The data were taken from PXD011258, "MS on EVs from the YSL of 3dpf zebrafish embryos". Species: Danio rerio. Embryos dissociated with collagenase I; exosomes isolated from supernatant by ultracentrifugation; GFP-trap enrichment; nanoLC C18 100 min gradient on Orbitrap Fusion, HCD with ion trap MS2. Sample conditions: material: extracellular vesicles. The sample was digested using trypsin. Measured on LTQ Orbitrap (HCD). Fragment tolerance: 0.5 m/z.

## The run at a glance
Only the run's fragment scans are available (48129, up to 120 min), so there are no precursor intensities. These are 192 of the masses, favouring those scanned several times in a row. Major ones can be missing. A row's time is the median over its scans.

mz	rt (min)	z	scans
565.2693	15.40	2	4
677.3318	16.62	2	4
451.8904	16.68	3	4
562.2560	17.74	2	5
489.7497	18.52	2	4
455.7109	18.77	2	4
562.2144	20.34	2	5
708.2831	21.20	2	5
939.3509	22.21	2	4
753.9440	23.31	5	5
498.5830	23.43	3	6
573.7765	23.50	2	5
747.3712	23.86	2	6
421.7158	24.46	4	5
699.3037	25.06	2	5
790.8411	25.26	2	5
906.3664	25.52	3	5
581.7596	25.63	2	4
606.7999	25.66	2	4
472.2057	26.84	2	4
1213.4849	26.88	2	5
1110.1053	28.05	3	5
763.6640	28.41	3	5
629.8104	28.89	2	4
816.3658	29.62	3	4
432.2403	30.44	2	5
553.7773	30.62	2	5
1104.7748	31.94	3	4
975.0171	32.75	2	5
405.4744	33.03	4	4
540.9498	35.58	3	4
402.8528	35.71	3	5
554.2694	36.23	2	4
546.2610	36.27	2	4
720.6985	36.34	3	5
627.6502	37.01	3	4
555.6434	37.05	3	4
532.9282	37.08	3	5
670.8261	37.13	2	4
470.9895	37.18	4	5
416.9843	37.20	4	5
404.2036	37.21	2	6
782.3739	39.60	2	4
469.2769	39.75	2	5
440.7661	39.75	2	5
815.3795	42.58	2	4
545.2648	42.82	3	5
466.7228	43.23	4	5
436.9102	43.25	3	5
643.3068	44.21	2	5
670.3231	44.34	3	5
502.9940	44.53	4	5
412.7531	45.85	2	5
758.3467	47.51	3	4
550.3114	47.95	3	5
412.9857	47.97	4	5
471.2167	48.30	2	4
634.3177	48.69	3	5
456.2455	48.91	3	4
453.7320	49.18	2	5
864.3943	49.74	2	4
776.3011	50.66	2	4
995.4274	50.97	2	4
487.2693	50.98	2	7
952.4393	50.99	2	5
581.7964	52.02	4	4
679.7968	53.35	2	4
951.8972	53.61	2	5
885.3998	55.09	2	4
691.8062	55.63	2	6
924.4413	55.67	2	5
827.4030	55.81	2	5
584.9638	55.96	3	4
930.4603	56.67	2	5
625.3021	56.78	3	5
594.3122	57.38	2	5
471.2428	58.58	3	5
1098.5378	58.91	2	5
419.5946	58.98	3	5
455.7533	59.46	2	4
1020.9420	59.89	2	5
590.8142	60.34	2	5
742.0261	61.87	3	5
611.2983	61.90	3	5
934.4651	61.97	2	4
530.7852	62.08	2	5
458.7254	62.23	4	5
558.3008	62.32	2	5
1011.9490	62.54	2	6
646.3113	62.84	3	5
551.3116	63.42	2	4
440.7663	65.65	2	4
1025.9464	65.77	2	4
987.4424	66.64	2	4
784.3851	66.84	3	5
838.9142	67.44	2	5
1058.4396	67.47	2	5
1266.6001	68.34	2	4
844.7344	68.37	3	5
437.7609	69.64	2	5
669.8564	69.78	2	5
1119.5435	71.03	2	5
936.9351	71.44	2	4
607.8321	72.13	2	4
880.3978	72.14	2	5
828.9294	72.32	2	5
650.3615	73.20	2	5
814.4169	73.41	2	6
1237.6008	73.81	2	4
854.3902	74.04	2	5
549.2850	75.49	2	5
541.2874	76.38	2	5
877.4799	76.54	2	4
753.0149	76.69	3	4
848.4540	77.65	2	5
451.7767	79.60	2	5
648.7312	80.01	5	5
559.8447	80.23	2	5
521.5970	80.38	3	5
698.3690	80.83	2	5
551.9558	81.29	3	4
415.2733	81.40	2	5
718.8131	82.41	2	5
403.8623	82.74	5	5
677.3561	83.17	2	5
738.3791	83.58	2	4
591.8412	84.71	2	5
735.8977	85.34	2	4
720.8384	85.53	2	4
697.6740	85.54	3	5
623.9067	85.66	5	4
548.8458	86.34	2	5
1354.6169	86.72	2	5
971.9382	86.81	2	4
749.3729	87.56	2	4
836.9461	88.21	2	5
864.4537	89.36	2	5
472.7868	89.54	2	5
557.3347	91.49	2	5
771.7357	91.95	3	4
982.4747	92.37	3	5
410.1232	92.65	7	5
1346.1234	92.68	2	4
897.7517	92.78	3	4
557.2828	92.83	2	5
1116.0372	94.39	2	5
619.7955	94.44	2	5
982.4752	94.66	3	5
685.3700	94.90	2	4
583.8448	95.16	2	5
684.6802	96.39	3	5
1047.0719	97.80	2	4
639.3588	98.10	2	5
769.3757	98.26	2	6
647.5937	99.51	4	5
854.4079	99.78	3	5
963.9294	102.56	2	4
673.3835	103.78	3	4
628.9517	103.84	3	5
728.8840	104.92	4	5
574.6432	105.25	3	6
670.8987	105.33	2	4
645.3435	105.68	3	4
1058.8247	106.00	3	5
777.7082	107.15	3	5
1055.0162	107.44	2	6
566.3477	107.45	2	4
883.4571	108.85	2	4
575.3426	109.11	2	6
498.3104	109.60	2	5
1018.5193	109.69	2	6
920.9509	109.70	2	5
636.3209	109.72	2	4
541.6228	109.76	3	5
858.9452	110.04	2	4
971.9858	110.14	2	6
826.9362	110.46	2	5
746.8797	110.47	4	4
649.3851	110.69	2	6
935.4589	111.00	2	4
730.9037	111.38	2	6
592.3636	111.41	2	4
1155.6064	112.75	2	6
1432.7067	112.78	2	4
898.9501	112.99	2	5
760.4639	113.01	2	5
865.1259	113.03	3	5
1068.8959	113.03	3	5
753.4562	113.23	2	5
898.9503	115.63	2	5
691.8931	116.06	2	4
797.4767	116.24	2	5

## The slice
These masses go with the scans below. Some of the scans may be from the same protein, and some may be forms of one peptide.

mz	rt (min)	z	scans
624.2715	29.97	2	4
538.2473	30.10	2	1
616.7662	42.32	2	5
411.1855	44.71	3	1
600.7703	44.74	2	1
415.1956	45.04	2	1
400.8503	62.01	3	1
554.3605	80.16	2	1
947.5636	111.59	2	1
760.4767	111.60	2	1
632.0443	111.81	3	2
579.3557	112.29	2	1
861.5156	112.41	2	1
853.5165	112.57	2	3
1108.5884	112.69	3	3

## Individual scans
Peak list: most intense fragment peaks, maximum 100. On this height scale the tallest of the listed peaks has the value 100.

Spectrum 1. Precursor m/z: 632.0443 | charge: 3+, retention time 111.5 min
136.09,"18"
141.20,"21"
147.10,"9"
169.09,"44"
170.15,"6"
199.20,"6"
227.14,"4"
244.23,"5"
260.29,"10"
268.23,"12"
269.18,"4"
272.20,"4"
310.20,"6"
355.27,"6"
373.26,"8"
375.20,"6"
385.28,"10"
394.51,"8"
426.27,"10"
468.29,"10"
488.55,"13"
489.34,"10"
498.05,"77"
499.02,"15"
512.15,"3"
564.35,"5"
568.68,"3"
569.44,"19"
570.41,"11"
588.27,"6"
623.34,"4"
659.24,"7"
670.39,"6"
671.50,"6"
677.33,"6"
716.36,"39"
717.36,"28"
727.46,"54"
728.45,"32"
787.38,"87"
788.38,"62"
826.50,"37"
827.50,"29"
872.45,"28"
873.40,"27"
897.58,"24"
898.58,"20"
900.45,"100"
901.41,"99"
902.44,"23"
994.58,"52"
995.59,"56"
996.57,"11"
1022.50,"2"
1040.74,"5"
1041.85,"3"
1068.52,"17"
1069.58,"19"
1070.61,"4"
Labelled peaks:
m/z 147.10: y1 +K
m/z 260.29: y2 +I
m/z 373.26: y3 +I
m/z 569.44: y5 +PV
m/z 670.39: y6 +T
m/z 727.46: y7 +G
m/z 826.50: y8 +V
m/z 897.58: y9 +A
m/z 994.58: y10 +P
m/z 498.05: y10^2+
m/z 375.20: b2 +RW[Dioxidation]
m/z 716.36: b5 +LLD
m/z 787.38: b6 +A
m/z 394.51: b6^2+
m/z 900.45: b7 +L
m/z 1068.52: b9 +PA
m/z 355.27: y3-H2O
m/z 872.45: a7
m/z 728.45: y7 iso1
Plausible peptides:
1. RW[Dioxidation]LLDALPAVGTPVIIK | 0.85
Source protein: Vitellogenin 1 (vtg1, Q1LWN2)

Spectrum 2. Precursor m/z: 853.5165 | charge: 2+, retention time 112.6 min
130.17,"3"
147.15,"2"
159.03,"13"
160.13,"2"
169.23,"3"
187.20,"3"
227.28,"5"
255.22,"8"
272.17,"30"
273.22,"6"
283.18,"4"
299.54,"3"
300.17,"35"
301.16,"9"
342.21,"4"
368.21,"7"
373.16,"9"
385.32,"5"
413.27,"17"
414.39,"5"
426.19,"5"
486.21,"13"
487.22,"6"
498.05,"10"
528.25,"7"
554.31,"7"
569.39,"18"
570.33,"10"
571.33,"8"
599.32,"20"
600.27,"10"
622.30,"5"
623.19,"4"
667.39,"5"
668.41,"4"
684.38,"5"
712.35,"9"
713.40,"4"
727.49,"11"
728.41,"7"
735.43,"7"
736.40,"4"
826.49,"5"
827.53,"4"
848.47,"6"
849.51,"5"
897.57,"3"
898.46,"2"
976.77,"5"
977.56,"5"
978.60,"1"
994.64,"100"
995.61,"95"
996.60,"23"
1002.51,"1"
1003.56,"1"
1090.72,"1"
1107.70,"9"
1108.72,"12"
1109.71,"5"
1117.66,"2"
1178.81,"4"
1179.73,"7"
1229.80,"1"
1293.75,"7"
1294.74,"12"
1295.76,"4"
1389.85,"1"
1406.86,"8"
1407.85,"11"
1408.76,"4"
Against scan 1, the neutral mass is about 188.09 Da lighter. Recurring here: scan 1's y1, y3, y5, y7, y8, y9, y10 and y10^2+. Moved by the same mass: scan 1's b5 to 528.25 (b4 here), b6 to 599.32 (b5 here), b7 to 712.35 (b6 here).
Labelled peaks:
m/z 147.15: y1 +K
m/z 373.16: y3 +II
m/z 569.39: y5 +PV
m/z 727.49: y7 +GT
m/z 826.49: y8 +V
m/z 897.57: y9 +A
m/z 994.64: y10 +P
m/z 498.05: y10^2+
m/z 1107.70: y11 +L
m/z 554.31: y11^2+
m/z 1178.81: y12 +A
m/z 1293.75: y13 +D
m/z 1406.86: y14 +L
m/z 300.17: b2 +WL
m/z 413.27: b3 +L
m/z 528.25: b4 +D
m/z 599.32: b5 +A
m/z 712.35: b6 +L
m/z 130.17: y1-NH3
m/z 977.56: y10-NH3
m/z 1090.72: y11-NH3
m/z 1389.85: y14-NH3
m/z 283.18: b2-NH3
m/z 272.17: a2
m/z 385.32: a3
m/z 684.38: a6
m/z 414.39: b3 iso1
m/z 600.27: b5 iso1
m/z 713.40: b6 iso1
m/z 728.41: y7 iso1
m/z 898.46: y9 iso1
m/z 978.60: y10-NH3 iso1
Plausible peptides:
1. WLLDALPAVGTPVIIK | 0.99
Source protein: Vitellogenin 1 (vtg1, Q1LWN2)

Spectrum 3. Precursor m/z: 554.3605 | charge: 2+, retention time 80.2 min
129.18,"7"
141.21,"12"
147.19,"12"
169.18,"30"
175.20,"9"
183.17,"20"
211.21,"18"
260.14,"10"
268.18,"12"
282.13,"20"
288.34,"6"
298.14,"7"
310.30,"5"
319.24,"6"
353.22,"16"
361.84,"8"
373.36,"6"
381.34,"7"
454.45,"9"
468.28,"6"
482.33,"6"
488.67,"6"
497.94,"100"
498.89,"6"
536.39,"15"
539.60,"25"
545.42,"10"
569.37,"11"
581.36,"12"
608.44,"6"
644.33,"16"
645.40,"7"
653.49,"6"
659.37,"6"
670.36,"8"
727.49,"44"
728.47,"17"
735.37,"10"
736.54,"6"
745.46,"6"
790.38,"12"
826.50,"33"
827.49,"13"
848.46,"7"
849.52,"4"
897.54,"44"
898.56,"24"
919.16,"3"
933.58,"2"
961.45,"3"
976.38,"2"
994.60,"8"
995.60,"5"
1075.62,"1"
Against scan 2, this peptide measures about 598.31 Da lighter. Recurring here: scan 2's y1, y3, y5, y7, y8, y9, y10 and y10^2+.
Labelled peaks:
m/z 147.19: y1 +K
m/z 260.14: y2 +I
m/z 373.36: y3 +I
m/z 569.37: y5 +PV
m/z 670.36: y6 +T
m/z 727.49: y7 +G
m/z 826.50: y8 +V
m/z 897.54: y9 +A
m/z 994.60: y10 +P
m/z 497.94: y10^2+
m/z 211.21: b2 +LP
m/z 282.13: b3 +A
m/z 381.34: b4 +V
m/z 735.37: b8
m/z 848.46: b9 +I
m/z 961.45: b10 +I
m/z 129.18: y1-H2O
m/z 653.49: y6-NH3
m/z 183.17: a2
m/z 353.22: a4
m/z 608.44: a7
m/z 933.58: a10
m/z 545.42: precursor-H2O^2+
m/z 728.47: y7 iso1
m/z 736.54: b8 iso1
m/z 827.49: y8 iso1
m/z 849.52: b9 iso1
m/z 898.56: y9 iso1
m/z 995.60: y10 iso1
Plausible peptides:
1. LPAVGTPVIIK | 0.99
Source protein: Vitellogenin 1 (vtg1, Q1LWN2)

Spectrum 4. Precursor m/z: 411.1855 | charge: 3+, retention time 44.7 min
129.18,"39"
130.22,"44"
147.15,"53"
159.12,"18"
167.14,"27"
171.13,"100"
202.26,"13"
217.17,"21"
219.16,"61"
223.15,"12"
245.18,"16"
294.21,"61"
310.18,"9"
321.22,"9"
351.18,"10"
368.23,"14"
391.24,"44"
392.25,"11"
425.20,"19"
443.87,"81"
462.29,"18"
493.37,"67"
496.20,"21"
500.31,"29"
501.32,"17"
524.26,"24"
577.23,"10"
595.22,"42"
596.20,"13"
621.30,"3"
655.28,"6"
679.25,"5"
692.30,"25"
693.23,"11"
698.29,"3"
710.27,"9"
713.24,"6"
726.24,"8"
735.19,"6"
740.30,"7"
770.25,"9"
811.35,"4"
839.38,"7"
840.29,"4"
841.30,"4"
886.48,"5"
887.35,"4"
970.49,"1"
Labelled peaks:
m/z 147.15: y1 +K
m/z 294.21: y2 +F
m/z 391.24: y3 +P
m/z 462.29: y4 +A
m/z 577.23: y5 +D
m/z 692.30: y6 +D
m/z 886.48: y7 +H[Carbamidomethyl]
m/z 443.87: y7^2+
m/z 493.37: y8^2+ +V
m/z 655.28: b5
m/z 770.25: b6 +D
m/z 129.18: y1-H2O
m/z 219.16: a2
m/z 392.25: y3 iso1
m/z 693.23: y6 iso1
Plausible peptides:
1. DMVH[Carbamidomethyl]DDAPFK | 0.70
Source protein: Vitellogenin 1 (vtg1, Q1LWN2), if the peptide is right

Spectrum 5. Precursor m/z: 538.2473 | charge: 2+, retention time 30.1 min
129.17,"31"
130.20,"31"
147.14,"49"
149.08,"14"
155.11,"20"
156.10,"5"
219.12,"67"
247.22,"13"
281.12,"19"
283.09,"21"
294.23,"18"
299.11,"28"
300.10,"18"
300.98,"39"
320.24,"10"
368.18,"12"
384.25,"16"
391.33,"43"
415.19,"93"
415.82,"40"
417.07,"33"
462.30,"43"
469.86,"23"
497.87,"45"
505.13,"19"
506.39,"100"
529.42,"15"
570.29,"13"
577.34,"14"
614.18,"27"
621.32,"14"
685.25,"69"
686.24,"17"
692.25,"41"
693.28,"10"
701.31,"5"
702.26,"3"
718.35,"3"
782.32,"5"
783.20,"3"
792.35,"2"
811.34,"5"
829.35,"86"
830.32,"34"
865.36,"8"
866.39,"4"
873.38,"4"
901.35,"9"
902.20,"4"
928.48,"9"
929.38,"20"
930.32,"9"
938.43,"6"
Labelled peaks:
m/z 147.14: y1 +K
m/z 294.23: y2 +F
m/z 391.33: y3 +P
m/z 462.30: y4 +A
m/z 577.34: y5 +D
m/z 692.25: y6 +D
m/z 829.35: y7 +H
m/z 415.19: y7^2+
m/z 928.48: y8 +V
m/z 247.22: b2 +M[Oxidation]V
m/z 384.25: b3 +H
m/z 614.18: b5 +DD
m/z 685.25: b6 +A
m/z 782.32: b7 +P
m/z 929.38: b8 +F
m/z 129.17: y1-H2O
m/z 811.34: y7-H2O
m/z 219.12: a2
m/z 901.35: a8
m/z 529.42: precursor-H2O^2+
m/z 686.24: b6 iso1
m/z 693.28: y6 iso1
m/z 783.20: b7 iso1
m/z 830.32: y7 iso1
m/z 930.32: b8 iso1
Plausible peptides:
1. M[Oxidation]VHDDAPFK | 0.99
Source protein: Vitellogenin 1 (vtg1, Q1LWN2)

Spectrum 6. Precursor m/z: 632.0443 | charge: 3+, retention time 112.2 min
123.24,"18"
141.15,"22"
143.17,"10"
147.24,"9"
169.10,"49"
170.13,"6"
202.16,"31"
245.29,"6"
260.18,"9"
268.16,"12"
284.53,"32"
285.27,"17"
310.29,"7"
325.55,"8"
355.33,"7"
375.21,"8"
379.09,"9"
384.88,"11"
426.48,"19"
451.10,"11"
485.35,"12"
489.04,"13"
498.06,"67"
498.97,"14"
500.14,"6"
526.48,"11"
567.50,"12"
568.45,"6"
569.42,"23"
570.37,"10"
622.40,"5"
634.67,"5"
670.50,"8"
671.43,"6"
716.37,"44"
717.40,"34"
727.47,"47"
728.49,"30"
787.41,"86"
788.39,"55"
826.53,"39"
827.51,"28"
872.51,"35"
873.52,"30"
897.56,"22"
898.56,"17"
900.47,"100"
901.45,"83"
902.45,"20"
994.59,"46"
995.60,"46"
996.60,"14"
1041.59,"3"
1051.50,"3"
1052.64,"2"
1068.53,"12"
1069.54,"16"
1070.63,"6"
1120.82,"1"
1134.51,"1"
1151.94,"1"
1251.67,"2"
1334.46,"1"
The same precursor as scan 1. Shared peaks include that scan's y2, y5, y6, y7, y8, y9, y10 and y10^2+.
Labelled peaks:
m/z 147.24: y1 +K
m/z 260.18: y2 +I
m/z 569.42: y5 +PVI
m/z 285.27: y5^2+
m/z 670.50: y6 +T
m/z 727.47: y7 +G
m/z 826.53: y8 +V
m/z 897.56: y9 +A
m/z 994.59: y10 +P
m/z 498.06: y10^2+
m/z 375.21: b2 +RW[Dioxidation]
m/z 716.37: b5 +LLD
m/z 787.41: b6 +A
m/z 900.47: b7 +L
m/z 451.10: b7^2+
m/z 1068.53: b9 +PA
m/z 489.04: y10-H2O^2+
m/z 1051.50: b9-NH3
m/z 872.51: a7
m/z 570.37: y5 iso1
m/z 788.39: b6 iso1
m/z 898.56: y9 iso1
m/z 1052.64: b9-NH3 iso1
Plausible peptides:
1. RW[Dioxidation]LLDALPAVGTPVIIK | 0.85
Source protein: Vitellogenin 1 (vtg1, Q1LWN2)

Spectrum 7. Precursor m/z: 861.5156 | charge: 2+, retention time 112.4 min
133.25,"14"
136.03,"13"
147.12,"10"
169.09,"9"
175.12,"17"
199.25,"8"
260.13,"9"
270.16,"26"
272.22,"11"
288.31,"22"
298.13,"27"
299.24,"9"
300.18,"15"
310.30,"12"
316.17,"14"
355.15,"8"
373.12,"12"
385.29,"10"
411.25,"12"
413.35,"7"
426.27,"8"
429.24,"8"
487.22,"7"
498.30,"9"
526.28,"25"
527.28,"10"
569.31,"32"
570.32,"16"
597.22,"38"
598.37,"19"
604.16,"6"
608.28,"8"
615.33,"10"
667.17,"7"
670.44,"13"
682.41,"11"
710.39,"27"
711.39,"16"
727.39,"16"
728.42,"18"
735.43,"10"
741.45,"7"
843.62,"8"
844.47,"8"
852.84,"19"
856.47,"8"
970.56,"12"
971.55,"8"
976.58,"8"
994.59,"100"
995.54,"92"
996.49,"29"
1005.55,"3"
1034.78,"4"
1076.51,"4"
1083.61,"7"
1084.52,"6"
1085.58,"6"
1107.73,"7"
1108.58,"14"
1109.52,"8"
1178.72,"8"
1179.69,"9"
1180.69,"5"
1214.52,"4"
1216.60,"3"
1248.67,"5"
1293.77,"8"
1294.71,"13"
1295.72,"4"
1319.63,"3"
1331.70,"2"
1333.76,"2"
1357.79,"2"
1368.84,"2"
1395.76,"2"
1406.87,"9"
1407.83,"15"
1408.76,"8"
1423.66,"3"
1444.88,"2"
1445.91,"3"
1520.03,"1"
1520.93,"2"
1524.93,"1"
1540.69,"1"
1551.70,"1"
Against scan 2, the neutral mass is about 16.00 Da heavier. Shared peaks include scan 2's y3, y5, y7, y10, y11, y12, y13 and y14. Moved by the same mass: that scan's b2 to 316.17, b3 to 429.24, b5 to 615.33, b6 to 728.42.
Labelled peaks:
m/z 147.12: y1 +K
m/z 260.13: y2 +I
m/z 373.12: y3 +I
m/z 569.31: y5 +PV
m/z 670.44: y6 +T
m/z 727.39: y7 +G
m/z 994.59: y10 +PAV
m/z 1107.73: y11 +L
m/z 1178.72: y12 +A
m/z 1293.77: y13 +D
m/z 1406.87: y14 +L
m/z 316.17: b2 +W[Oxidation]L
m/z 429.24: b3 +L
m/z 615.33: b5 +DA
m/z 728.42: b6 +L
m/z 976.58: y10-H2O
m/z 298.13: b2-H2O
m/z 411.25: b3-H2O
m/z 526.28: b4-H2O
m/z 597.22: b5-H2O
m/z 1331.70: b13-H2O
m/z 1444.88: b14-H2O
m/z 175.12: a1
m/z 710.39: b6-H2O or y7-NH3
m/z 527.28: b4-H2O iso1
m/z 570.32: y5 iso1
m/z 598.37: b5-H2O iso1
Plausible peptides:
1. W[Oxidation]LLDALPAVGTPVIIK | 0.90
Source protein: Vitellogenin 1 (vtg1, Q1LWN2)

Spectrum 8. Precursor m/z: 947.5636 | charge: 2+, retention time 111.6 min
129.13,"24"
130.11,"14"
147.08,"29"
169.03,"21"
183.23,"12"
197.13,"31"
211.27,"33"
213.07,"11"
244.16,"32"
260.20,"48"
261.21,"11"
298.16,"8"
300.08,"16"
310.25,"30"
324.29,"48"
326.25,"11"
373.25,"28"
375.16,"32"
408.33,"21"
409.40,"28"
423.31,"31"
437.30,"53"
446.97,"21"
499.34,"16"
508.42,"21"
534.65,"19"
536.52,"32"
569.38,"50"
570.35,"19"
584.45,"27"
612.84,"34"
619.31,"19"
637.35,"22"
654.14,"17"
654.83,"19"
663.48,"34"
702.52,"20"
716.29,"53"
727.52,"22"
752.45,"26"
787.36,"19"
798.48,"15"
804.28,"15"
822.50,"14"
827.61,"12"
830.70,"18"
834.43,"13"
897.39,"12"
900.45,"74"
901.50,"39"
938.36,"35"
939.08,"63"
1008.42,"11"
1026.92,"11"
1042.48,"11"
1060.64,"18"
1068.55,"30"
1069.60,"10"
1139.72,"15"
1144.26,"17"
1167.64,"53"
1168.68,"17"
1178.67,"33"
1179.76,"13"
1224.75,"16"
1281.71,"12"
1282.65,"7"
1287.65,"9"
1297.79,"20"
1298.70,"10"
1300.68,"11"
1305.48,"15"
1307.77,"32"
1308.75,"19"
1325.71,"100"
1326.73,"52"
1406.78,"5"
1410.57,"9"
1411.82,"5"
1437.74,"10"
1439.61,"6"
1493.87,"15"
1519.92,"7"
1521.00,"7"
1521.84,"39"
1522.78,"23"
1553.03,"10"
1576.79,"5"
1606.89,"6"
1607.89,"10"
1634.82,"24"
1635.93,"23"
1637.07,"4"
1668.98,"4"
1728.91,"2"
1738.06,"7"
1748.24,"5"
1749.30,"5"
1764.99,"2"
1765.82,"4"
The same neutral mass as scan 1, in a different charge state and at about the same time. Recurring here: that scan's b6, b7, b9, y1, y2, y3, y5 and y7.
Labelled peaks:
m/z 147.08: y1 +K
m/z 260.20: y2 +I
m/z 373.25: y3 +I
m/z 569.38: y5 +PV
m/z 727.52: y7 +GT
m/z 1178.67: y12
m/z 1406.78: y14 +LD
m/z 1519.92: y15 +L
m/z 1738.06: y16 +W[Dioxidation]
m/z 375.16: b2 +RW[Dioxidation]
m/z 716.29: b5 +LLD
m/z 787.36: b6 +A
m/z 900.45: b7 +L
m/z 499.34: b8^2+ +P
m/z 1068.55: b9 +A
m/z 1167.64: b10 +V
m/z 1224.75: b11 +G
m/z 612.84: b11^2+
m/z 1325.71: b12 +T
m/z 663.48: b12^2+
m/z 1521.84: b14 +PV
m/z 1634.82: b15 +I
m/z 1307.77: b12-H2O
m/z 1493.87: a14
m/z 1606.89: a15
m/z 129.13: a1 or y1-H2O
m/z 584.45: b10^2+ or b4-NH3
m/z 938.36: precursor-H2O^2+
m/z 570.35: y5 iso1
m/z 901.50: b7 iso1
m/z 1069.60: b9 iso1
m/z 1168.68: b10 iso1
m/z 1179.76: y12 iso1
m/z 1308.75: b12-H2O iso1
m/z 1326.73: b12 iso1
m/z 1521.00: y15 iso1
m/z 1522.78: b14 iso1
m/z 1635.93: b15 iso1
Plausible peptides:
1. RW[Dioxidation]LLDALPAVGTPVIIK | 0.90
Source protein: Vitellogenin 1 (vtg1, Q1LWN2)

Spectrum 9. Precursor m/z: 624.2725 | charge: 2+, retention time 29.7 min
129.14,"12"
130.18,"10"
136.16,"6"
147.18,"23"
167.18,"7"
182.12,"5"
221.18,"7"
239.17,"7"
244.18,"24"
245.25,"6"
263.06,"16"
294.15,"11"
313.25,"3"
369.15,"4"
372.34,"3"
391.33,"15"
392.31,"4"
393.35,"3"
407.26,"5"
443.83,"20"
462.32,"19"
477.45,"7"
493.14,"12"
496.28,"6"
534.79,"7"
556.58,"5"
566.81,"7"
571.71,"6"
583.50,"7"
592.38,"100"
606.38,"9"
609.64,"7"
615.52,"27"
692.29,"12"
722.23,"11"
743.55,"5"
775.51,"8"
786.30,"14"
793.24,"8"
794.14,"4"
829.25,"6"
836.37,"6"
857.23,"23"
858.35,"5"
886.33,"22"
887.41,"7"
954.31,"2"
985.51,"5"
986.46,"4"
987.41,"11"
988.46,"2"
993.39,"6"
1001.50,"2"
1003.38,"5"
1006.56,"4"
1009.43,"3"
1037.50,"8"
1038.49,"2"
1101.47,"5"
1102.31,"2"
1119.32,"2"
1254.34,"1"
Against scan 5, the neutral mass is about 172.05 Da heavier. The peaks in common include that scan's y1, y2, y3, y4 and y6. Moved by the same mass: that scan's b5 to 786.30 (b6 here), b6 to 857.23 (b7 here), b7 to 954.31 (b8 here), b8 to 1101.47 (b9 here).
Labelled peaks:
m/z 147.18: y1 +K
m/z 294.15: y2 +F
m/z 391.33: y3 +P
m/z 462.32: y4 +A
m/z 692.29: y6 +DD
m/z 886.33: y7 +H[Carbamidomethyl]
m/z 443.83: y7^2+
m/z 985.51: y8 +V
m/z 493.14: y8^2+
m/z 566.81: y9^2+ +M[Oxidation]
m/z 263.06: b2 +DM[Oxidation]
m/z 786.30: b6
m/z 857.23: b7 +A
m/z 954.31: b8 +P
m/z 1101.47: b9 +F
m/z 129.14: y1-H2O
m/z 829.25: a7
m/z 615.52: precursor-H2O^2+
m/z 392.31: y3 iso1
m/z 858.35: b7 iso1
m/z 887.41: y7 iso1
m/z 1102.31: b9 iso1
Plausible peptides:
1. DM[Oxidation]VH[Carbamidomethyl]DDAPFK | 0.90
Source protein: Vitellogenin 1 (vtg1, Q1LWN2)

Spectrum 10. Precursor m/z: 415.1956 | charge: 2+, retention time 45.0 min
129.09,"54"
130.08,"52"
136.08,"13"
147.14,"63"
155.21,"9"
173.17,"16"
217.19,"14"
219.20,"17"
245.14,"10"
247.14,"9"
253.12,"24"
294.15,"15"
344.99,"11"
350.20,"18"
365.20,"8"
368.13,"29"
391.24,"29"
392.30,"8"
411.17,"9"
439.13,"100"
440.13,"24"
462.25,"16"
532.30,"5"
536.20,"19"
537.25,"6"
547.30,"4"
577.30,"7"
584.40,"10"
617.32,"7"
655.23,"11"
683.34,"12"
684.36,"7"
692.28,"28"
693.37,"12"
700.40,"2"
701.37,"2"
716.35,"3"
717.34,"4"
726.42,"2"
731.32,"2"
Compared with scan 5, this peptide measures about 246.10 Da lighter. The peaks in common include scan 5's y1, y2, y3, y4, y5 and y6. Moved by the same mass: scan 5's b5 to 368.13 (b3 here), b6 to 439.13 (b4 here), b7 to 536.20 (b5 here), b8 to 683.34 (b6 here).
Labelled peaks:
m/z 147.14: y1 +K
m/z 294.15: y2 +F
m/z 391.24: y3 +P
m/z 462.25: y4 +A
m/z 577.30: y5 +D
m/z 692.28: y6 +D
m/z 253.12: b2 +HD
m/z 368.13: b3 +D
m/z 439.13: b4 +A
m/z 536.20: b5 +P
m/z 683.34: b6 +F
m/z 129.09: y1-H2O
m/z 350.20: b3-H2O
m/z 411.17: a4
m/z 655.23: a6
m/z 392.30: y3 iso1
m/z 440.13: b4 iso1
m/z 537.25: b5 iso1
m/z 693.37: y6 iso1
Plausible peptides:
1. HDDAPFK | 0.99
Source protein: Vitellogenin 1 (vtg1, Q1LWN2)

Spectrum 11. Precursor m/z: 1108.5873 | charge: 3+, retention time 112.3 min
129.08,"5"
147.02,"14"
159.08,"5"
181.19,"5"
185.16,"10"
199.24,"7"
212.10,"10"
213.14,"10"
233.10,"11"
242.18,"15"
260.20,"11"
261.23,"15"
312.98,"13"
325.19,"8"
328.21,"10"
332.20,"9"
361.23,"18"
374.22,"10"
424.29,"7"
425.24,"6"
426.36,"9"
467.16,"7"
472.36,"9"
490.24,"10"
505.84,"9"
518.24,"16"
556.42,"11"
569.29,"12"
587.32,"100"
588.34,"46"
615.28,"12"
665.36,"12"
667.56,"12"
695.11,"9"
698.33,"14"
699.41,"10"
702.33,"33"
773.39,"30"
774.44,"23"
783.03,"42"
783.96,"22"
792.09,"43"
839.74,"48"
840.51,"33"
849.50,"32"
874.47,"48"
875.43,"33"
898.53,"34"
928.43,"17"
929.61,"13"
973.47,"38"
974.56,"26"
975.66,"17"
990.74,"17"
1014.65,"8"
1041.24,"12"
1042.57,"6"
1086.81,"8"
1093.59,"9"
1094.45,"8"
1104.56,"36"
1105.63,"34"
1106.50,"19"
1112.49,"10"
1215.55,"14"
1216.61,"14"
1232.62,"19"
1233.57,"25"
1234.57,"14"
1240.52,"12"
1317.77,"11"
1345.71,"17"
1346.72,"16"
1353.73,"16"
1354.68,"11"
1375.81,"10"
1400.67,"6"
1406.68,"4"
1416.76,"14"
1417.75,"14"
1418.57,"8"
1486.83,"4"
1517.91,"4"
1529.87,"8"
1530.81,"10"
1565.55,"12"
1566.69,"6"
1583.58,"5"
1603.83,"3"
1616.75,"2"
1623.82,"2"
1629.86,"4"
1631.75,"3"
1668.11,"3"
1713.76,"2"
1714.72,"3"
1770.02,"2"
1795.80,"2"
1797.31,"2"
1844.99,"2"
Labelled peaks:
m/z 147.02: y1 +K
m/z 260.20: y2 +I
m/z 361.23: y3 +T
m/z 181.19: y3^2+
m/z 490.24: y4 +E
m/z 587.32: y5 +P
m/z 702.33: y6 +D
m/z 773.39: y7 +A
m/z 874.47: y8 +T
m/z 973.47: y9 +V
m/z 1104.56: y10 +M
m/z 1232.62: y11 +Q
m/z 1345.71: y12 +L
m/z 1416.76: y13 +A
m/z 1529.87: y14 +I
m/z 1042.57: y19^2+
m/z 261.23: b2 +FL
m/z 332.20: b3 +A
m/z 518.24: b5 +GE
m/z 665.36: b6 +F
m/z 1093.59: b10
m/z 1240.52: b11 +F
m/z 1353.73: b12 +I
m/z 792.09: b14^2+ +QT
m/z 129.08: y1-H2O
m/z 242.18: y2-H2O
m/z 472.36: y4-H2O
m/z 569.29: y5-H2O
m/z 1215.55: y11-NH3
m/z 849.50: b8-H2O
m/z 839.74: b15-H2O^2+
m/z 233.10: a2
m/z 588.34: y5 iso1
m/z 875.43: y8 iso1
m/z 974.56: y9 iso1
m/z 1346.72: y12 iso1
m/z 1354.68: b12 iso1
Plausible peptides:
1. FLAGEFTTPEFIQTLVIALQMVTADPETIK | 0.99
Source protein: Vitellogenin 1 (vtg1, Q1LWN2)

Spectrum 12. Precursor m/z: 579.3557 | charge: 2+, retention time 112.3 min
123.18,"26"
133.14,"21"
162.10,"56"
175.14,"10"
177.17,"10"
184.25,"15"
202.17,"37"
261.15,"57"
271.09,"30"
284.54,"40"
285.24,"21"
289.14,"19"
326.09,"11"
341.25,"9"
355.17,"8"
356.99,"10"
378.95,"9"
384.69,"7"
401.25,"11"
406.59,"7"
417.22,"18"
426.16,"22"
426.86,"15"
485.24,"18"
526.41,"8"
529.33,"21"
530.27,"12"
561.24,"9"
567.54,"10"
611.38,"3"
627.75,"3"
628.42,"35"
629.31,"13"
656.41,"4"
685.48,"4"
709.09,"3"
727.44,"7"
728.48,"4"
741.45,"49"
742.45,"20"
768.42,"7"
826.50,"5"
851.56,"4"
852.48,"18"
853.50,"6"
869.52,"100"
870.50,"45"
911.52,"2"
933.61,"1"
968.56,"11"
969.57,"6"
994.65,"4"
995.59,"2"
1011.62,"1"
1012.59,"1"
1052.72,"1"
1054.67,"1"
Labelled peaks:
m/z 175.14: y1 +R
m/z 401.25: y3 +LL
m/z 529.33: y4 +Q
m/z 628.42: y5 +V
m/z 741.45: y6 +L
m/z 869.52: y7 +Q
m/z 968.56: y8 +V
m/z 289.14: b2 +[Acetyl]-FV
m/z 417.22: b3 +Q
m/z 851.56: y7-H2O
m/z 271.09: b2-H2O
m/z 162.10: a1
m/z 261.15: a2
m/z 852.48: b7-H2O or y7-NH3
m/z 742.45: y6 iso1
m/z 969.57: y8 iso1
Plausible peptides:
1. [Acetyl]-FVQLVQLLR | 0.85
Source protein: Vitellogenin 1 (vtg1, Q1LWN2)

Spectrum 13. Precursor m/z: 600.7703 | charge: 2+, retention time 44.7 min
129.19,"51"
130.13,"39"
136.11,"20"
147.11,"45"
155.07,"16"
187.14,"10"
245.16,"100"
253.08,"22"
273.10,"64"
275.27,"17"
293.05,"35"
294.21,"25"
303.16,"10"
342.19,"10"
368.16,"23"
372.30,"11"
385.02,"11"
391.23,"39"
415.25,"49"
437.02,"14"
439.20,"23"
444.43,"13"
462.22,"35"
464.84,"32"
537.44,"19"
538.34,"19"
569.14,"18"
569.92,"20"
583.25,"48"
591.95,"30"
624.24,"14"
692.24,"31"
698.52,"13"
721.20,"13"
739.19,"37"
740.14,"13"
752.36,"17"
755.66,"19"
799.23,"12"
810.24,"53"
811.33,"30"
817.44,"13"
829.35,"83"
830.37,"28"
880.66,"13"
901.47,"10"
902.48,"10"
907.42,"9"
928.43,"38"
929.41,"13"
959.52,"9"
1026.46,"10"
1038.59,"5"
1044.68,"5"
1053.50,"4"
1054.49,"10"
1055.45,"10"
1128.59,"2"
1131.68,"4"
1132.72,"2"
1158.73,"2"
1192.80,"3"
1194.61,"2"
Compared with scan 9, the neutral mass is about 47.00 Da lighter. Shared peaks include that scan's y1, y3, y4 and y6. Moved by the same mass: that scan's b6 to 739.19, b7 to 810.24, b8 to 907.42, b9 to 1054.49.
Labelled peaks:
m/z 147.11: y1 +K
m/z 391.23: y3 +PF
m/z 462.22: y4 +A
m/z 692.24: y6 +DD
m/z 829.35: y7 +H
m/z 415.25: y7^2+
m/z 928.43: y8 +V
m/z 464.84: y8^2+
m/z 273.10: b2 +[Delta:H(2)C(2)]-DM
m/z 624.24: b5 +VHD
m/z 739.19: b6 +D
m/z 810.24: b7 +A
m/z 907.42: b8 +P
m/z 1054.49: b9 +F
m/z 721.20: b6-H2O
m/z 245.16: a2
m/z 591.95: precursor-H2O^2+
m/z 740.14: b6 iso1
m/z 811.33: b7 iso1
m/z 830.37: y7 iso1
m/z 929.41: y8 iso1
Plausible peptides:
1. [Delta:H(2)C(2)]-DMVHDDAPFK | 0.80
Source protein: Vitellogenin 1 (vtg1, Q1LWN2), if the peptide is right

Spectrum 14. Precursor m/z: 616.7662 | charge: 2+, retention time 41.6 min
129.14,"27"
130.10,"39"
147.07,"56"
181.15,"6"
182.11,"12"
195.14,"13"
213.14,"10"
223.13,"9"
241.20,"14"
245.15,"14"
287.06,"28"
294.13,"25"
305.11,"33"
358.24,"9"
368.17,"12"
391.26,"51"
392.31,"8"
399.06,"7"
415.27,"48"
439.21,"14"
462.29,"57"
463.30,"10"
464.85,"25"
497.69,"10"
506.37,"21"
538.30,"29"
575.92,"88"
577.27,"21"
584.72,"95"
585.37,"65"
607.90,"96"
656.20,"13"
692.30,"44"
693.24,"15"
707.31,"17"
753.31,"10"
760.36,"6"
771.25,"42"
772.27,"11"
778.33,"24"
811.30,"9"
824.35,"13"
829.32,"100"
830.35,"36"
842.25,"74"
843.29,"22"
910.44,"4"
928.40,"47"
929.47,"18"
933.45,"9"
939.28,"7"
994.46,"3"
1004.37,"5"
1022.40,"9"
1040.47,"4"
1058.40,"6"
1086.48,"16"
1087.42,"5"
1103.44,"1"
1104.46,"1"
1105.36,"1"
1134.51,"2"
Relative to scan 9, the neutral mass is about 15.01 Da lighter. Recurring here: scan 9's y1, y2, y3, y4 and y6. Moved by the same mass: scan 9's b6 to 771.25, b7 to 842.25, b8 to 939.28, b9 to 1086.48.
Labelled peaks:
m/z 147.07: y1 +K
m/z 294.13: y2 +F
m/z 391.26: y3 +P
m/z 462.29: y4 +A
m/z 577.27: y5 +D
m/z 692.30: y6 +D
m/z 829.32: y7 +H
m/z 415.27: y7^2+
m/z 928.40: y8 +V
m/z 464.85: y8^2+
m/z 538.30: y9^2+ +M[Oxidation]
m/z 305.11: b2 +[Acetyl]-DM[Oxidation]
m/z 656.20: b5 +VHD
m/z 771.25: b6 +D
m/z 842.25: b7 +A
m/z 939.28: b8 +P
m/z 1086.48: b9 +F
m/z 129.14: y1-H2O
m/z 811.30: y7-H2O
m/z 910.44: y8-H2O
m/z 287.06: b2-H2O
m/z 753.31: b6-H2O
m/z 824.35: b7-H2O
m/z 130.10: a1
m/z 607.90: precursor-H2O^2+
m/z 392.31: y3 iso1
m/z 463.30: y4 iso1
m/z 693.24: y6 iso1
m/z 772.27: b6 iso1
m/z 830.35: y7 iso1
m/z 843.29: b7 iso1
m/z 929.47: y8 iso1
m/z 1087.42: b9 iso1
Plausible peptides:
1. [Acetyl]-DM[Oxidation]VHDDAPFK | 0.80
Source protein: Vitellogenin 1 (vtg1, Q1LWN2), if the peptide is right

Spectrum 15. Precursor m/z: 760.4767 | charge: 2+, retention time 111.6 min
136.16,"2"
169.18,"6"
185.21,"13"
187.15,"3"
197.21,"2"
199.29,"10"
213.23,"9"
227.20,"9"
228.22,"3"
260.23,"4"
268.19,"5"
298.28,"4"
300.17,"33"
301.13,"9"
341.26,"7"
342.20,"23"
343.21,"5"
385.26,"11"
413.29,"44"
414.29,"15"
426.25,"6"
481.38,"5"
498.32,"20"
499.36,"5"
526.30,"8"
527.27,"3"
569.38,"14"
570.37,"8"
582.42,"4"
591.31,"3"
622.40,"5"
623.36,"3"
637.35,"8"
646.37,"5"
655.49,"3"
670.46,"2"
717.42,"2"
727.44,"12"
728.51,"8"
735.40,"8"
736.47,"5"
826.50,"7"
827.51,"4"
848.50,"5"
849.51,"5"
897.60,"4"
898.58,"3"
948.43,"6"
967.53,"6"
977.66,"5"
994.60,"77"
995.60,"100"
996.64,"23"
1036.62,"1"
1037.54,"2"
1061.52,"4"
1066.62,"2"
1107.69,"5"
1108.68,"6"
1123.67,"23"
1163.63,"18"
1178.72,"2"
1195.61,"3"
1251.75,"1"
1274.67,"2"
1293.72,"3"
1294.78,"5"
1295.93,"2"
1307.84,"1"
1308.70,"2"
Against scan 2, the neutral mass is about 186.08 Da lighter. Shared peaks include scan 2's y5, y7, y8, y9, y10, y11, y12 and y13. Moved by the same mass: scan 2's b3 to 227.20 (b2 here), b4 to 342.20 (b3 here), b5 to 413.29 (b4 here), b6 to 526.30 (b5 here).
Labelled peaks:
m/z 260.23: y2 +IK
m/z 569.38: y5 +PVI
m/z 670.46: y6 +T
m/z 727.44: y7 +G
m/z 826.50: y8 +V
m/z 897.60: y9 +A
m/z 994.60: y10 +P
m/z 1107.69: y11 +L
m/z 1178.72: y12 +A
m/z 1293.72: y13 +D
m/z 227.20: b2 +LL
m/z 342.20: b3 +D
m/z 413.29: b4 +A
m/z 526.30: b5 +L
m/z 623.36: b6 +P
m/z 977.66: y10-NH3
m/z 199.29: a2
m/z 385.26: a4
m/z 498.32: a5
m/z 414.29: b4 iso1
m/z 527.27: b5 iso1
m/z 827.51: y8 iso1
Plausible peptides:
1. LLDALPAVGTPVIIK | 0.99
Source protein: Vitellogenin 1 (vtg1, Q1LWN2)

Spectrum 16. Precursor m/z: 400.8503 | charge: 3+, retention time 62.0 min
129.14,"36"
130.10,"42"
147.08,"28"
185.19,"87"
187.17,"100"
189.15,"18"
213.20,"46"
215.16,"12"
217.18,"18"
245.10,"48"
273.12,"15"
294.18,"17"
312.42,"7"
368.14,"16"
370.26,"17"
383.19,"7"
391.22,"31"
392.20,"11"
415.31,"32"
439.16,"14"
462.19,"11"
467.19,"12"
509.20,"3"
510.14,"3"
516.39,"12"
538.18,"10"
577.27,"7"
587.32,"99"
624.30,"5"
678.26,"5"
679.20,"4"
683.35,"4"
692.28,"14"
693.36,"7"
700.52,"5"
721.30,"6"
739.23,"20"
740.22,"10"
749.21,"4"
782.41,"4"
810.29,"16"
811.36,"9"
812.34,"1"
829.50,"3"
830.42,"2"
Against scan 9, this peptide measures about 47.00 Da lighter. The peaks in common include that scan's y1, y2, y3, y4 and y6. Moved by the same mass: scan 9's b6 to 739.23, b7 to 810.29.
Labelled peaks:
m/z 147.08: y1 +K
m/z 294.18: y2 +F
m/z 391.22: y3 +P
m/z 462.19: y4 +A
m/z 577.27: y5 +D
m/z 692.28: y6 +D
m/z 829.50: y7 +H
m/z 415.31: y7^2+
m/z 273.12: b2 +[Delta:H(2)C(2)]-DM
m/z 509.20: b4 +VH
m/z 624.30: b5 +D
m/z 739.23: b6 +D
m/z 370.26: b6^2+
m/z 810.29: b7 +A
m/z 129.14: y1-H2O
m/z 130.10: y1-NH3
m/z 721.30: b6-H2O
m/z 245.10: a2
m/z 392.20: y3 iso1
m/z 693.36: y6 iso1
m/z 740.22: b6 iso1
m/z 811.36: b7 iso1
m/z 830.42: y7 iso1
Plausible peptides:
1. [Delta:H(2)C(2)]-DMVHDDAPFK | 0.85
Source protein: Vitellogenin 1 (vtg1, Q1LWN2)

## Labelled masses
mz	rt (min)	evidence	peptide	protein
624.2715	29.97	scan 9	DM[Oxidation]VH[Carbamidomethyl]DDAPFK	vtg1
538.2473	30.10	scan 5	M[Oxidation]VHDDAPFK	vtg1
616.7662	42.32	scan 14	[Acetyl]-DM[Oxidation]VHDDAPFK (uncertain)	vtg1, if the peptide is right
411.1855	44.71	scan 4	DMVH[Carbamidomethyl]DDAPFK (uncertain)	vtg1, if the peptide is right
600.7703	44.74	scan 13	[Delta:H(2)C(2)]-DMVHDDAPFK (uncertain)	vtg1, if the peptide is right
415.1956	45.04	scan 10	HDDAPFK	vtg1
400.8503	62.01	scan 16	[Delta:H(2)C(2)]-DMVHDDAPFK	vtg1
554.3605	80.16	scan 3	LPAVGTPVIIK	vtg1
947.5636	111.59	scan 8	RW[Dioxidation]LLDALPAVGTPVIIK	vtg1
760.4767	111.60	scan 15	LLDALPAVGTPVIIK	vtg1
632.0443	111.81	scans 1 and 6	RW[Dioxidation]LLDALPAVGTPVIIK	vtg1
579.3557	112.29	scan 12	[Acetyl]-FVQLVQLLR	vtg1
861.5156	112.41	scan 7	W[Oxidation]LLDALPAVGTPVIIK	vtg1
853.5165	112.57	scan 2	WLLDALPAVGTPVIIK	vtg1
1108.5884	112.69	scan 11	FLAGEFTTPEFIQTLVIALQMVTADPETIK	vtg1

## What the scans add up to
- Scans 1, 2, 3, 5, 6, 7, 8, 9, 10, 11, 12, 15 and 16: 9 peptides of Vitellogenin 1 (vtg1, Q1LWN2). These scans cover residues 323-341, 363-379 and 385-414 of its 1362 residues. Scans 4, 13 and 14 may belong here too.